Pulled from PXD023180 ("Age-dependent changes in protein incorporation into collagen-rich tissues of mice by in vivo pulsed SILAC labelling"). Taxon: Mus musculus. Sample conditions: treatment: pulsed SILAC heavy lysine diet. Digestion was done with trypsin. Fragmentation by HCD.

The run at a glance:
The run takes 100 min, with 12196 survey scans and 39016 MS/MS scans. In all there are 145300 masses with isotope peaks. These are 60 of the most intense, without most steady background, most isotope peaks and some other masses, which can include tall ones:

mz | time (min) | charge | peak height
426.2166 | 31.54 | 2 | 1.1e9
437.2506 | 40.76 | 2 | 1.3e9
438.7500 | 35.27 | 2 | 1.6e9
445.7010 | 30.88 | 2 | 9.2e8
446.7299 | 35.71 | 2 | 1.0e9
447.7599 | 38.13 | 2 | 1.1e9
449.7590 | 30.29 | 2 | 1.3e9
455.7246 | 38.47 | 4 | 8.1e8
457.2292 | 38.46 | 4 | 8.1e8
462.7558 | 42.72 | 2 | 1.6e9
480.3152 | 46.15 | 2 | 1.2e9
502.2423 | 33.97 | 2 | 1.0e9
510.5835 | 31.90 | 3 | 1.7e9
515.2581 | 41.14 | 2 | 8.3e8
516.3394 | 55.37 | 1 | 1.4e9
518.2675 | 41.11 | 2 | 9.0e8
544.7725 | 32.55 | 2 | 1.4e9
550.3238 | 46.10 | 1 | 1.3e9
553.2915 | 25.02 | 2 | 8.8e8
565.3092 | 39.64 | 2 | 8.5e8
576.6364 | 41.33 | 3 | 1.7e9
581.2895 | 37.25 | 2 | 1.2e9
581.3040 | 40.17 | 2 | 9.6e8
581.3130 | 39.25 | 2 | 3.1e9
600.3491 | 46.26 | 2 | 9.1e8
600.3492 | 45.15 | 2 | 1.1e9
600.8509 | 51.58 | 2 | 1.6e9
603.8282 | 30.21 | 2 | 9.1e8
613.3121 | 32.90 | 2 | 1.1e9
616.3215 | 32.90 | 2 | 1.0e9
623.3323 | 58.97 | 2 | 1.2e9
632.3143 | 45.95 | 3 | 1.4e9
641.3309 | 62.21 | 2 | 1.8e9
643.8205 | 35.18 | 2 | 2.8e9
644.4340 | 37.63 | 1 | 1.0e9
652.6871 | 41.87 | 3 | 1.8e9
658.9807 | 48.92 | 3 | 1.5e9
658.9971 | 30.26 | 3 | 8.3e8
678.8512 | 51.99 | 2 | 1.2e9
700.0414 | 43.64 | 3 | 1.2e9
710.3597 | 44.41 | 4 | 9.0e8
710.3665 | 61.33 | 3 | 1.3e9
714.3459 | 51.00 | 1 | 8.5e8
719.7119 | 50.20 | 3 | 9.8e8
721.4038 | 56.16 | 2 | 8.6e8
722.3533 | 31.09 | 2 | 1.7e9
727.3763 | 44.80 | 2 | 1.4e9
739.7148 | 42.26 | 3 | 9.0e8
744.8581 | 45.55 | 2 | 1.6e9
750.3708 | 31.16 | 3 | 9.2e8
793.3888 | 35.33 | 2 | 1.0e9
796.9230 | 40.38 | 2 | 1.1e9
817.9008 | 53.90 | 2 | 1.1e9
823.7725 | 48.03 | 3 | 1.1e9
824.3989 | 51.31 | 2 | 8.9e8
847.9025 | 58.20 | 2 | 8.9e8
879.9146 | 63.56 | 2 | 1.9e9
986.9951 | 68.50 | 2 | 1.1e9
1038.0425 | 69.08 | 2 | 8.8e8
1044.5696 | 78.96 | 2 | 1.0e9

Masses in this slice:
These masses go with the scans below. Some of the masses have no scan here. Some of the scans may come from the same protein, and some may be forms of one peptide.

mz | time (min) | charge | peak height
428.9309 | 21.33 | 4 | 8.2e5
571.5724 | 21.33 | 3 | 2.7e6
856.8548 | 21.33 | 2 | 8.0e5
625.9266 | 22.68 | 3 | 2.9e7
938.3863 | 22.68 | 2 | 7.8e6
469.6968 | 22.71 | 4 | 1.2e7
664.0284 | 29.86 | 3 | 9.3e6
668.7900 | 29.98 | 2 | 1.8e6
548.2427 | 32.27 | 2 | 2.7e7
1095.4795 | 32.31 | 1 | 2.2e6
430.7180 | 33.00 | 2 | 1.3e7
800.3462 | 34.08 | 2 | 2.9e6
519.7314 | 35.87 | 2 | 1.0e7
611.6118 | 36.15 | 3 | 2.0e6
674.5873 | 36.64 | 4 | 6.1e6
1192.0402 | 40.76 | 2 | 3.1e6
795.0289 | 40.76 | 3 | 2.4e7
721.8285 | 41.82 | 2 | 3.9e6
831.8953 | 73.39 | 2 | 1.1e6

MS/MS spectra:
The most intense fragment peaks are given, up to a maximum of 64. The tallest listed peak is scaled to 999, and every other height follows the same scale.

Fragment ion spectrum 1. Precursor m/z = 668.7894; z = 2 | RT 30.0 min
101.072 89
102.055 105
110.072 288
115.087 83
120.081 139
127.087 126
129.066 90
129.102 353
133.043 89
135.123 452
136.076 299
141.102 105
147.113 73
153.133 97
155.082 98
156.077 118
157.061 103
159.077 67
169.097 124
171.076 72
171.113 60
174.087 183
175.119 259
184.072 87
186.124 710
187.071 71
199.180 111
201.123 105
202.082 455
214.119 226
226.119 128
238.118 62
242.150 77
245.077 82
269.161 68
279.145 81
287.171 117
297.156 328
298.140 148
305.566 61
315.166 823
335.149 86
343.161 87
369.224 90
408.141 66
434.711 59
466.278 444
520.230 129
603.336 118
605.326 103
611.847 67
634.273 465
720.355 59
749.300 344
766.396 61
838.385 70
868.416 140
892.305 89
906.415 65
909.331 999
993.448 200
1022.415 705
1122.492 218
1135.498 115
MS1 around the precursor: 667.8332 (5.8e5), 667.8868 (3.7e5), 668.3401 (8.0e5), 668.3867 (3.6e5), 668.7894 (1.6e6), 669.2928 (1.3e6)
Explained peaks: y1+ = 175.12, y2+ = 335.15, y4+ = 520.23, y5+ = 634.27, y6+ = 749.30, y7+ = 909.33, y8+ = 1022.42, y9+ = 1135.50, b2+ = 202.08, b3+ = 315.17, y7-NH3+ = 892.31, b2-H2O+ = 184.07, b3-H2O+ = 297.16, b3-NH3+ = 298.14, a2+ = 174.09, a3+ = 287.17, SL internal = 201.12, Q immonium = 101.07, C(cam) immonium = 133.04
Putative peptide: NSLLC[+57.0215]DNGQC[+57.0215]R, firm
From: Fibrillin-1 (Fbn1, Q61554)

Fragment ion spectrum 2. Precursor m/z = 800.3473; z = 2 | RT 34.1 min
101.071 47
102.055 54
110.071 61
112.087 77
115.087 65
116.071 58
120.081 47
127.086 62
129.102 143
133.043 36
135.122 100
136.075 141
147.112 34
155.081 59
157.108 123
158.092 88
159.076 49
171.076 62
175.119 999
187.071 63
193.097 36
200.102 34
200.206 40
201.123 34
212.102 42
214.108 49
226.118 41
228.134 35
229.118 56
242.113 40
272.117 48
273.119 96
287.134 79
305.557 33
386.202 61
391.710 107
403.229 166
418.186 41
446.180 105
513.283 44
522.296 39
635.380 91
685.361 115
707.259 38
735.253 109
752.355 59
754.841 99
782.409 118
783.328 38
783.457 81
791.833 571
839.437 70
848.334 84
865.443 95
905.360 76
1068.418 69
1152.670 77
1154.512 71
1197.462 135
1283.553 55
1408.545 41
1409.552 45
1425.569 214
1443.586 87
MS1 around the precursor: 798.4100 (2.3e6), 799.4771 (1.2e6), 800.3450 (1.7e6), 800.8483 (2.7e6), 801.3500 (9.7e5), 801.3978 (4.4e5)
Explained peaks: y1+ = 175.12, y3+ = 403.23, y6+ = 752.36, y7+ = 865.44, y9+ = 1154.51, y10+ = 1283.55, y11+ = 1443.59, b3+ = 446.18, b5+ = 735.25, b6+ = 848.33, b7+ = 905.36, b8+ = 1068.42, b9+ = 1197.46, b11+ = 1425.57, y1-H2O+ = 157.11, y1-NH3+ = 158.09, y2-NH3+ = 273.12, y3-NH3+ = 386.20, b11-NH3+ = 1408.55, a3+ = 418.19, a5+ = 707.26, precursor-NH3++ = 791.83, LD-CO internal = 201.12, LD internal = 229.12, E immonium = 102.06, R-NH3 immonium = 112.09, C(cam) immonium = 133.04, Y immonium = 136.08, b11-NH3+ isotope = 1409.55
Putative peptide: RC[+57.0215]EC[+57.0215]EIGYELDR, firm
From: Fibrillin-1 (Fbn1, Q61554)

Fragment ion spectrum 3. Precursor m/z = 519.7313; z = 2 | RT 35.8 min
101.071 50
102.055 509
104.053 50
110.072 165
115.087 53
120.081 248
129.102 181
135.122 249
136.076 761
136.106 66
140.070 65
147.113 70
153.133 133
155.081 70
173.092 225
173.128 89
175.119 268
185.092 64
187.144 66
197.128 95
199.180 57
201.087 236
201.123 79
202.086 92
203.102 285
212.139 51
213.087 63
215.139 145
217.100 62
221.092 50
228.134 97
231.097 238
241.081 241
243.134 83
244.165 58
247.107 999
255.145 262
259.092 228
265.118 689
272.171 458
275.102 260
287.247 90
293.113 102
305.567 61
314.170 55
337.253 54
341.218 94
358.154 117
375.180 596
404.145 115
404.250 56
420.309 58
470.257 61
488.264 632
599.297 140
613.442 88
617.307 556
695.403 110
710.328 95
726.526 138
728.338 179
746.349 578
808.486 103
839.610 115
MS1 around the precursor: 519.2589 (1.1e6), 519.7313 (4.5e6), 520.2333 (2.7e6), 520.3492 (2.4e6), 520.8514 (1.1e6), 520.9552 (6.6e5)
Explained peaks: y1+ = 175.12, y2+ = 272.17, y3+ = 375.18, y4+ = 488.26, y5+ = 617.31, y6+ = 746.35, b2+ = 293.11, y2-NH3+ = 255.15, y3-NH3+ = 358.15, y4-H2O+ = 470.26, y5-H2O+ = 599.30, y6-H2O+ = 728.34, b2-H2O+ = 275.10, b3-H2O+ = 404.15, a1+ = 102.06, a2+ = 265.12, EL-CO internal = 215.14, LC internal = 217.10, EE-CO internal = 231.10, EE-H2O internal = 241.08, EL internal = 243.13, EE internal = 259.09, Y immonium = 136.08
Putative peptide: EYEELCPR, firm
From: Fibrillin-1 (Fbn1, Q61554)

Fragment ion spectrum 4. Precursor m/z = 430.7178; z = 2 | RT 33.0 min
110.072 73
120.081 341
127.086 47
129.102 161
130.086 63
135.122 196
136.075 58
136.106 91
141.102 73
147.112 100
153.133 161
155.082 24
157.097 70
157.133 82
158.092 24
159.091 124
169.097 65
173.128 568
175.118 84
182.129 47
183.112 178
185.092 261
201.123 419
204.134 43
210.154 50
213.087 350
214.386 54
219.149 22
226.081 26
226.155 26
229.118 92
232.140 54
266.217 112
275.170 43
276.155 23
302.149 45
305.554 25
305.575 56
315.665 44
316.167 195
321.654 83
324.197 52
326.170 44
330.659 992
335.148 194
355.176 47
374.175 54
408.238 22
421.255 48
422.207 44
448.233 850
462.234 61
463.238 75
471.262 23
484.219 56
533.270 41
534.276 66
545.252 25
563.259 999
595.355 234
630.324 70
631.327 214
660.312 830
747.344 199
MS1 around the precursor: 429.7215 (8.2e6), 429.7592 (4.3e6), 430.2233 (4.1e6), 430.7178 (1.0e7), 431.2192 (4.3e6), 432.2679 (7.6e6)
Explained peaks: y1+ = 175.12, y2+ = 232.14, y3+ = 335.15, y4+ = 448.23, y5+ = 563.26, y6+ = 660.31, y6++ = 330.66, y7+ = 747.34, y7++ = 374.18, b2+ = 201.12, y1-NH3+ = 158.09, y5-H2O+ = 545.25, y6-H2O++ = 321.65, b2-H2O+ = 183.11, a2+ = 173.13, precursor-NH3++ = 422.21, SP-CO internal = 157.10, SP internal = 185.09, PD internal = 213.09, DL internal = 229.12, PDL internal = 326.17
Putative peptide: ISPDLCGR, firm
From: Fibrillin-1 (Fbn1, Q61554)

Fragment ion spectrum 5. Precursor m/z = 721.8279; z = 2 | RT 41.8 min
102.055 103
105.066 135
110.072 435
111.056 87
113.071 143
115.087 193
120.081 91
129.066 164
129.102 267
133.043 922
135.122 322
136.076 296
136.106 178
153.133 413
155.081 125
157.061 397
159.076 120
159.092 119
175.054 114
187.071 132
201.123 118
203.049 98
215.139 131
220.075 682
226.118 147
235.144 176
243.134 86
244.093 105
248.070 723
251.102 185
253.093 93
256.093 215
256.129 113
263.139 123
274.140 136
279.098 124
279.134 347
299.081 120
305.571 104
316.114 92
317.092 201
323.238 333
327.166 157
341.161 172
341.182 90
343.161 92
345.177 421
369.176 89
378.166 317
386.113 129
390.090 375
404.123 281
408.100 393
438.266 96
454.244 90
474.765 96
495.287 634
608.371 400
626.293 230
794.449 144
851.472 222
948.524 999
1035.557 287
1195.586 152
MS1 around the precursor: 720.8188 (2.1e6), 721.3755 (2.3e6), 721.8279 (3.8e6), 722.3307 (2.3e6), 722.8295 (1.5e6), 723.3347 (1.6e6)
Explained peaks: y1+ = 153.13, y3+ = 323.24, y4+ = 438.27, y5+ = 495.29, y6+ = 608.37, y7+ = 794.45, y8+ = 851.47, y9+ = 948.52, y9++ = 474.77, y10+ = 1035.56, y11+ = 1195.59, b2+ = 248.07, b3+ = 408.10, y1-H2O+ = 135.12, y1-NH3+ = 136.11, b3-H2O+ = 390.09, a1+ = 133.04, a2+ = 220.08, PG internal = 155.08, PGW internal = 341.16, IGDG internal = 343.16, PGWI internal = 454.24, PGWIGD internal = 626.29, W immonium = 159.09
Putative peptide: C[+57.0215]SC[+57.0215]SPGWIGDGIK[+6.0201], firm
From: Fibrillin-1 (Fbn1, Q61554)

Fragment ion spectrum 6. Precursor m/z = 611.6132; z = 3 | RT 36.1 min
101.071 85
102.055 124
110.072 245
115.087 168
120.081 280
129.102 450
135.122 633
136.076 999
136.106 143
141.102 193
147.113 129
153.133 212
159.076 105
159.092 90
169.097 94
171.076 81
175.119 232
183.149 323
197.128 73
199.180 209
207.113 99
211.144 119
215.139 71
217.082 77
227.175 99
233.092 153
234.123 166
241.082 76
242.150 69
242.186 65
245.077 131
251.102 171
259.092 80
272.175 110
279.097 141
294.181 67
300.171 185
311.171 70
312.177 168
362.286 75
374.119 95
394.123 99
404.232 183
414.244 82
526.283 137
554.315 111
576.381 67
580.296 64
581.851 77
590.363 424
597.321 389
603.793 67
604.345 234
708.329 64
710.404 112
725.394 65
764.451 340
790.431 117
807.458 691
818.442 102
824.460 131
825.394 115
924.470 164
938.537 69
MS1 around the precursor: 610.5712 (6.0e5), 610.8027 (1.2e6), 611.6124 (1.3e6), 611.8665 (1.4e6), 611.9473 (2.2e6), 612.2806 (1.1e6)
Explained peaks: y1+ = 175.12, y2+ = 312.18, y4+ = 526.28, y5+ = 597.32, y6+ = 710.40, y7+ = 807.46, y7++ = 404.23, b2+ = 279.10, b3+ = 394.12, y5-NH3+ = 580.30, y7-NH3+ = 790.43, a2+ = 251.10, IAG internal = 242.15, DEE internal = 374.12, E immonium = 102.06, H immonium = 110.07, Y immonium = 136.08
Putative peptide: YDDEEC[+57.0215]TLPIAGR[+0.9840]HR, good
From: Fibrillin-1 (Fbn1, Q61554)

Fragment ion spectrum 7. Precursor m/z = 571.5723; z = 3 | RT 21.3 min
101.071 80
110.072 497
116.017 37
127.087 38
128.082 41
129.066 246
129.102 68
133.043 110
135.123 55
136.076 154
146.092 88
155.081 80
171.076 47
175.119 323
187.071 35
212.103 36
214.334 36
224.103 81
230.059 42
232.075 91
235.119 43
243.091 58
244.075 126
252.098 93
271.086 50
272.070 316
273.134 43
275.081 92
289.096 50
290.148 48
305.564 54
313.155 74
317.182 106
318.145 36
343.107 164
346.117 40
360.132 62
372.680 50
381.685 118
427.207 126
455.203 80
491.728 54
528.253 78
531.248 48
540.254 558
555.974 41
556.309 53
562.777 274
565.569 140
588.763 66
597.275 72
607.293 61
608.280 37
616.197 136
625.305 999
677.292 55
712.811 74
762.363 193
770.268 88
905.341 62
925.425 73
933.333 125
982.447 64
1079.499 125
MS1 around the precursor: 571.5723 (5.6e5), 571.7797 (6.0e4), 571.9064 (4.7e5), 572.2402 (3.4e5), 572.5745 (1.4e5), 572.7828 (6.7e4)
Explained peaks: y1+ = 175.12, y2+ = 290.15, y3+ = 427.21, y4+ = 528.25, y5+ = 625.31, y5++ = 313.16, y6+ = 762.36, y6++ = 381.69, y7+ = 925.43, y8+ = 982.45, y8++ = 491.73, y9+ = 1079.50, y9++ = 540.25, y10++ = 597.28, y11++ = 677.29, y12++ = 712.81, b2+ = 289.10, b3+ = 360.13, y5-H2O+ = 607.29, y5-NH3+ = 608.28, y6-H2O++ = 372.68, y9-H2O++ = 531.25, y10-NH3++ = 588.76, b2-H2O+ = 271.09, b2-NH3+ = 272.07, b3-NH3+ = 343.11, b5-H2O+ = 616.20, b7-H2O+ = 770.27, b8-H2O+ = 933.33, a1+ = 101.07, precursor-H2O+++ = 565.57, PG-CO internal = 127.09, PG internal = 155.08, NP internal = 212.10, C[+57.0215]A internal = 232.08, HP internal = 235.12, C[+57.0215]N internal = 275.08, PGY internal = 318.15, AC[+57.0215]N internal = 346.12, PGYH internal = 455.20, H immonium = 110.07, C(cam) immonium = 133.04, Y immonium = 136.08
Putative peptide: QC[+57.0215]AC[+57.0215]NPGYHPTHDR, firm
From: Fibrillin-1 (Fbn1, Q61554)

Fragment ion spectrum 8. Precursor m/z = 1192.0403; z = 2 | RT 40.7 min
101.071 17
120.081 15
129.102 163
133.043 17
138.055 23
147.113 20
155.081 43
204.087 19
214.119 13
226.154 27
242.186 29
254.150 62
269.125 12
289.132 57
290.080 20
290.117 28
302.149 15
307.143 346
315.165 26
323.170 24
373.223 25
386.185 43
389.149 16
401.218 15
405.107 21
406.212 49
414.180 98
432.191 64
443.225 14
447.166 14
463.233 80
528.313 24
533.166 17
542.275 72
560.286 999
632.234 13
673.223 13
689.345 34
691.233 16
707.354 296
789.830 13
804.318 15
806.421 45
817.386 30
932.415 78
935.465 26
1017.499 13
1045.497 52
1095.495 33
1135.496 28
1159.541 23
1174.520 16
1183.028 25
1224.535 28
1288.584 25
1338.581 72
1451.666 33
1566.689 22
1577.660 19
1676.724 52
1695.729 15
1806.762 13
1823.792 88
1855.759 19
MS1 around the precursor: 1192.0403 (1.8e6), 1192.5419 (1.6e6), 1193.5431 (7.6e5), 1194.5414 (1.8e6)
Explained peaks: y1+ = 147.11, y2+ = 307.14, y3+ = 406.21, y4+ = 463.23, y5+ = 560.29, y6+ = 707.35, y7+ = 806.42, y8+ = 935.47, y9+ = 1095.50, y10+ = 1224.54, y11+ = 1338.58, y12+ = 1451.67, y13+ = 1566.69, y14+ = 1695.73, y15+ = 1855.76, y19++ = 1135.50, b2+ = 242.19, b5+ = 528.31, b7+ = 817.39, b8+ = 932.42, b9+ = 1045.50, b10+ = 1159.54, b11+ = 1288.58, b13+ = 1577.66, b14+ = 1676.72, b15+ = 1823.79, y1-H2O+ = 129.10, y2-H2O+ = 289.13, y2-NH3+ = 290.12, b15-NH3+ = 1806.76, a9+ = 1017.50, precursor-H2O++ = 1183.03, PG internal = 155.08, PGV internal = 254.15, C[+57.0215]E internal = 290.08, FPG internal = 302.15, C[+57.0215]EV internal = 389.15, VFPG internal = 401.22, C[+57.0215]ED internal = 405.11, PGVC[+57.0215] internal = 414.18, GTQC[+57.0215] internal = 447.17, QC[+57.0215]ED internal = 533.17, Q immonium = 101.07, F immonium = 120.08, C(cam) immonium = 133.04
Putative peptide: IKGTQC[+57.0215]EDINEC[+57.0215]EVFPGVC[+57.0215]K, firm
From: Fibrillin-1 (Fbn1, Q61554)

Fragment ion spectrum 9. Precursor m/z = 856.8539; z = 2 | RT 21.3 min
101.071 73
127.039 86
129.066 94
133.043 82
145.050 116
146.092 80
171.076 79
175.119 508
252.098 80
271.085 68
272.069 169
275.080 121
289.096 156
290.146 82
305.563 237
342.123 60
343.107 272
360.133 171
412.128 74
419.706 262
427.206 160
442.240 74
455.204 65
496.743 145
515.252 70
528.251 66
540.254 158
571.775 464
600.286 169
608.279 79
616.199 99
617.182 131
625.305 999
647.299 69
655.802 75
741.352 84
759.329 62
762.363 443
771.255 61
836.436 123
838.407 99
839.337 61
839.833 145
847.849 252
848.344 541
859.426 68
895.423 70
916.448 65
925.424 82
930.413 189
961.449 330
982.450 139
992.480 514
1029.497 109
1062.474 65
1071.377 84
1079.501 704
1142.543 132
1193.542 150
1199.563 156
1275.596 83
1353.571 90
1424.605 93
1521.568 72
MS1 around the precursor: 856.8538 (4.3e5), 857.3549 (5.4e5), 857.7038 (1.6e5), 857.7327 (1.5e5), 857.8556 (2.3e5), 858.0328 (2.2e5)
The same neutral mass as scan 7, in a different charge state and at about the same time. Recurring here: that scan's y3+, y4+, y5+, y6+, y7+, y8+, y9+ and y9++.
Explained peaks: y1+ = 175.12, y2+ = 290.15, y3+ = 427.21, y4+ = 528.25, y5+ = 625.31, y6+ = 762.36, y7+ = 925.42, y8+ = 982.45, y9+ = 1079.50, y9++ = 540.25, y10+ = 1193.54, y11+ = 1353.57, y12+ = 1424.61, b2+ = 289.10, b3+ = 360.13, y5-NH3+ = 608.28, y9-NH3+ = 1062.47, b2-H2O+ = 271.09, b2-NH3+ = 272.07, b3-H2O+ = 342.12, b3-NH3+ = 343.11, b5-H2O+ = 616.20, b5-NH3+ = 617.18, b7-NH3+ = 771.26, b9-NH3+ = 1071.38, b13-NH3+ = 1521.57, a1+ = 101.07, precursor-H2O++ = 847.85, precursor-NH3++ = 848.34, C[+57.0215]N internal = 275.08, PGYH internal = 455.20, C(cam) immonium = 133.04
Putative peptide: QC[+57.0215]AC[+57.0215]NPGYHPTHDR, firm
From: Fibrillin-1 (Fbn1, Q61554)

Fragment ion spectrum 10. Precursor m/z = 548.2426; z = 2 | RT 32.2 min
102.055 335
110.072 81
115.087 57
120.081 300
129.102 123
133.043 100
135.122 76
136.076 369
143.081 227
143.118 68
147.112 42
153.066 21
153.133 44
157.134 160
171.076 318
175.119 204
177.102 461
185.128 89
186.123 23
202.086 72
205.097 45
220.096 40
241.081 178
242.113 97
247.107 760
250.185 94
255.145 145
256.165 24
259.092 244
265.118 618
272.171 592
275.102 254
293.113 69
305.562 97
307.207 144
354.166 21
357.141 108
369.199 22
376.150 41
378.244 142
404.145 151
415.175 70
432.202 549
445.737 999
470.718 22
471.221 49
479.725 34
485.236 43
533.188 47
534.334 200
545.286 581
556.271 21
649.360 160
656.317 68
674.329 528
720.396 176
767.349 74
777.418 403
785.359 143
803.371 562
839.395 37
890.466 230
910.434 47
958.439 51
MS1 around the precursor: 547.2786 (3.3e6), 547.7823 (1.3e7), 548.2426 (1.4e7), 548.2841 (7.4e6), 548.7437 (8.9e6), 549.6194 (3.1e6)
Against scan 3, the neutral mass is about 57.02 Da heavier. Recurring here: scan 3's b2+, y1+ and y2+. Shifted by that mass: that scan's y3+ to 432.20, y4+ to 545.29, y5+ to 674.33, y6+ to 803.37.
Explained peaks: y1+ = 175.12, y2+ = 272.17, y3+ = 432.20, y4+ = 545.29, y5+ = 674.33, y6+ = 803.37, b2+ = 293.11, y2-NH3+ = 255.15, y3-NH3+ = 415.18, y5-H2O+ = 656.32, y6-H2O+ = 785.36, b2-H2O+ = 275.10, b3-H2O+ = 404.15, b4-H2O+ = 533.19, a1+ = 102.06, a2+ = 265.12, EE-H2O internal = 241.08, EE internal = 259.09, C(cam) immonium = 133.04, Y immonium = 136.08
Putative peptide: EYEELC[+57.0215]PR, firm
From: Fibrillin-1 (Fbn1, Q61554)

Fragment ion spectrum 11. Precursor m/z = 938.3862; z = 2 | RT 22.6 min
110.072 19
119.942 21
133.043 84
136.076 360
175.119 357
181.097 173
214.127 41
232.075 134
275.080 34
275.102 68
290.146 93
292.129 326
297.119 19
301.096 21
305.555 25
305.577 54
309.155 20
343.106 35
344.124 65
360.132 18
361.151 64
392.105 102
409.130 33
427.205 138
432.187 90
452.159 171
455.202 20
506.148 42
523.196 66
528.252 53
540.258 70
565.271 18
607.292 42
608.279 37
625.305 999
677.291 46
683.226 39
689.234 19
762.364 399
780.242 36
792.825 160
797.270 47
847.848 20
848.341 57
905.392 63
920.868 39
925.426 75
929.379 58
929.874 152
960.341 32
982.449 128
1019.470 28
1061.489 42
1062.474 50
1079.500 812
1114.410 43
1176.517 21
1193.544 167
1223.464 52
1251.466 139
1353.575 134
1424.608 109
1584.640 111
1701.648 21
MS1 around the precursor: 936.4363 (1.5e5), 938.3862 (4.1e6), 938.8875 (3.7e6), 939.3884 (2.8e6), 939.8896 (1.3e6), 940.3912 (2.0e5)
Compared with scan 7, the neutral mass is about 163.06 Da heavier. Shared peaks include that scan's y4+, y5+, y6+, y7+, y8+, y9+, y9++ and y11++. Shifted by that mass: scan 7's b2+ to 452.16 (b3+ here), b3+ to 523.20 (b4+ here).
Explained peaks: y1+ = 175.12, y2+ = 290.15, y3+ = 427.21, y4+ = 528.25, y5+ = 625.31, y6+ = 762.36, y7+ = 925.43, y8+ = 982.45, y9+ = 1079.50, y9++ = 540.26, y10+ = 1193.54, y11+ = 1353.58, y11++ = 677.29, y12+ = 1424.61, y13+ = 1584.64, y13++ = 792.83, b2+ = 292.13, b3+ = 452.16, b4+ = 523.20, b5+ = 683.23, b6+ = 797.27, b9+ = 1114.41, b10+ = 1251.47, b14+ = 1701.65, y5-H2O+ = 607.29, y5-NH3+ = 608.28, y9-H2O+ = 1061.49, y9-NH3+ = 1062.47, y10-NH3+ = 1176.52, y14-H2O++ = 847.85, y14-NH3++ = 848.34, b2-NH3+ = 275.10, b6-NH3+ = 780.24, a10+ = 1223.46, precursor-H2O++ = 929.38, precursor-NH3++ = 929.87, C[+57.0215]A internal = 232.08, C[+57.0215]N internal = 275.08, QC[+57.0215]A internal = 360.13, C[+57.0215]AC[+57.0215] internal = 392.11, NPGY internal = 432.19, PGYH internal = 455.20, C[+57.0215]AC[+57.0215]N internal = 506.15, H immonium = 110.07, C(cam) immonium = 133.04, Y immonium = 136.08
Putative peptide: YQC[+57.0215]AC[+57.0215]NPGYHPTHDR, firm
From: Fibrillin-1 (Fbn1, Q61554)

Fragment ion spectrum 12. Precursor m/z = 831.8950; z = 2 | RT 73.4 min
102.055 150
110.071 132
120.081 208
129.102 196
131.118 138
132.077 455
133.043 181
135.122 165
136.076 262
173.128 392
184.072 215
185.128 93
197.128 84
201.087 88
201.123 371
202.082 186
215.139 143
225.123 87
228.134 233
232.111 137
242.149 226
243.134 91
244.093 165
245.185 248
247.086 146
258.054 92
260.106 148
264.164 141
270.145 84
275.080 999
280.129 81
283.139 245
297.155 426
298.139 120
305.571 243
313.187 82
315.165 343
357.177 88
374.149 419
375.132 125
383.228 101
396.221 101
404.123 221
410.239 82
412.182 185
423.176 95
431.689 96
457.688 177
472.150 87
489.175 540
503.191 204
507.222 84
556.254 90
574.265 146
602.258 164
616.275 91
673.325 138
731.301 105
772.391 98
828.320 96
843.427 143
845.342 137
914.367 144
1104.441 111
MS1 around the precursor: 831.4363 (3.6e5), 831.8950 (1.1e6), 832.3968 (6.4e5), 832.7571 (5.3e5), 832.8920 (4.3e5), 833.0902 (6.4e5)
Explained peaks: y2+ = 245.19, b2+ = 275.08, b3+ = 374.15, b4+ = 489.18, b5+ = 602.26, b7+ = 845.34, b9+ = 1104.44, b2-NH3+ = 258.05, b4-NH3+ = 472.15, b7-NH3+ = 828.32, a2+ = 247.09, a5+ = 574.27, LNS-H2O internal = 297.16, LNS internal = 315.17, INE internal = 357.18, C[+57.0215]VD internal = 375.13, NEC[+57.0215] internal = 404.12, NEC[+57.0215]V internal = 503.19, E immonium = 102.06, C(cam) immonium = 133.04
Putative peptide: NC[+57.0215]VDINEC[+57.0215]VLNSLL, firm
From: Fibrillin-1 (Fbn1, Q61554)

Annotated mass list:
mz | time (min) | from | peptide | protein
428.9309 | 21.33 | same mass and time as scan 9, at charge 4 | QC[+57.0215]AC[+57.0215]NPGYHPTHDR | Fbn1
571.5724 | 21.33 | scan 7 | QC[+57.0215]AC[+57.0215]NPGYHPTHDR | Fbn1
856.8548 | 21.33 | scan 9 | QC[+57.0215]AC[+57.0215]NPGYHPTHDR | Fbn1
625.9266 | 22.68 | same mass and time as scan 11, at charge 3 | YQC[+57.0215]AC[+57.0215]NPGYHPTHDR | Fbn1
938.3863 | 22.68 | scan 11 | YQC[+57.0215]AC[+57.0215]NPGYHPTHDR | Fbn1
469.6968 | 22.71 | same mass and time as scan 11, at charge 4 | YQC[+57.0215]AC[+57.0215]NPGYHPTHDR | Fbn1
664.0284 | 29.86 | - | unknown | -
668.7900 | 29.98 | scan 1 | NSLLC[+57.0215]DNGQC[+57.0215]R | Fbn1
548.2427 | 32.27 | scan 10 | EYEELC[+57.0215]PR | Fbn1
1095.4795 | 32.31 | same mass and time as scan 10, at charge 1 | EYEELC[+57.0215]PR | Fbn1
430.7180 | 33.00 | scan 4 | ISPDLCGR | Fbn1
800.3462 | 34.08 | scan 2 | RC[+57.0215]EC[+57.0215]EIGYELDR | Fbn1
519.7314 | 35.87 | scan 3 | EYEELCPR | Fbn1
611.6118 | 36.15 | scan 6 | YDDEEC[+57.0215]TLPIAGR[+0.9840]HR | Fbn1
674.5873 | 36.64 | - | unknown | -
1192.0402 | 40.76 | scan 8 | IKGTQC[+57.0215]EDINEC[+57.0215]EVFPGVC[+57.0215]K | Fbn1
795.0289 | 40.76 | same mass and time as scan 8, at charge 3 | IKGTQC[+57.0215]EDINEC[+57.0215]EVFPGVC[+57.0215]K | Fbn1
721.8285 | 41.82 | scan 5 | C[+57.0215]SC[+57.0215]SPGWIGDGIK[+6.0201] | Fbn1
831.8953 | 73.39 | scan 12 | NC[+57.0215]VDINEC[+57.0215]VLNSLL | Fbn1

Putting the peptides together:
- Scans 1, 2, 3, 4, 5, 6, 7, 8, 9, 10, 11 and 12: 10 peptides of Fibrillin-1 (Fbn1, Q61554). These scans cover residues 764-784, 905-924, 964-978, 1005-1012, 1078-1085, 1180-1194, 1350-1362 and 1471-1482 of its 2873 residues.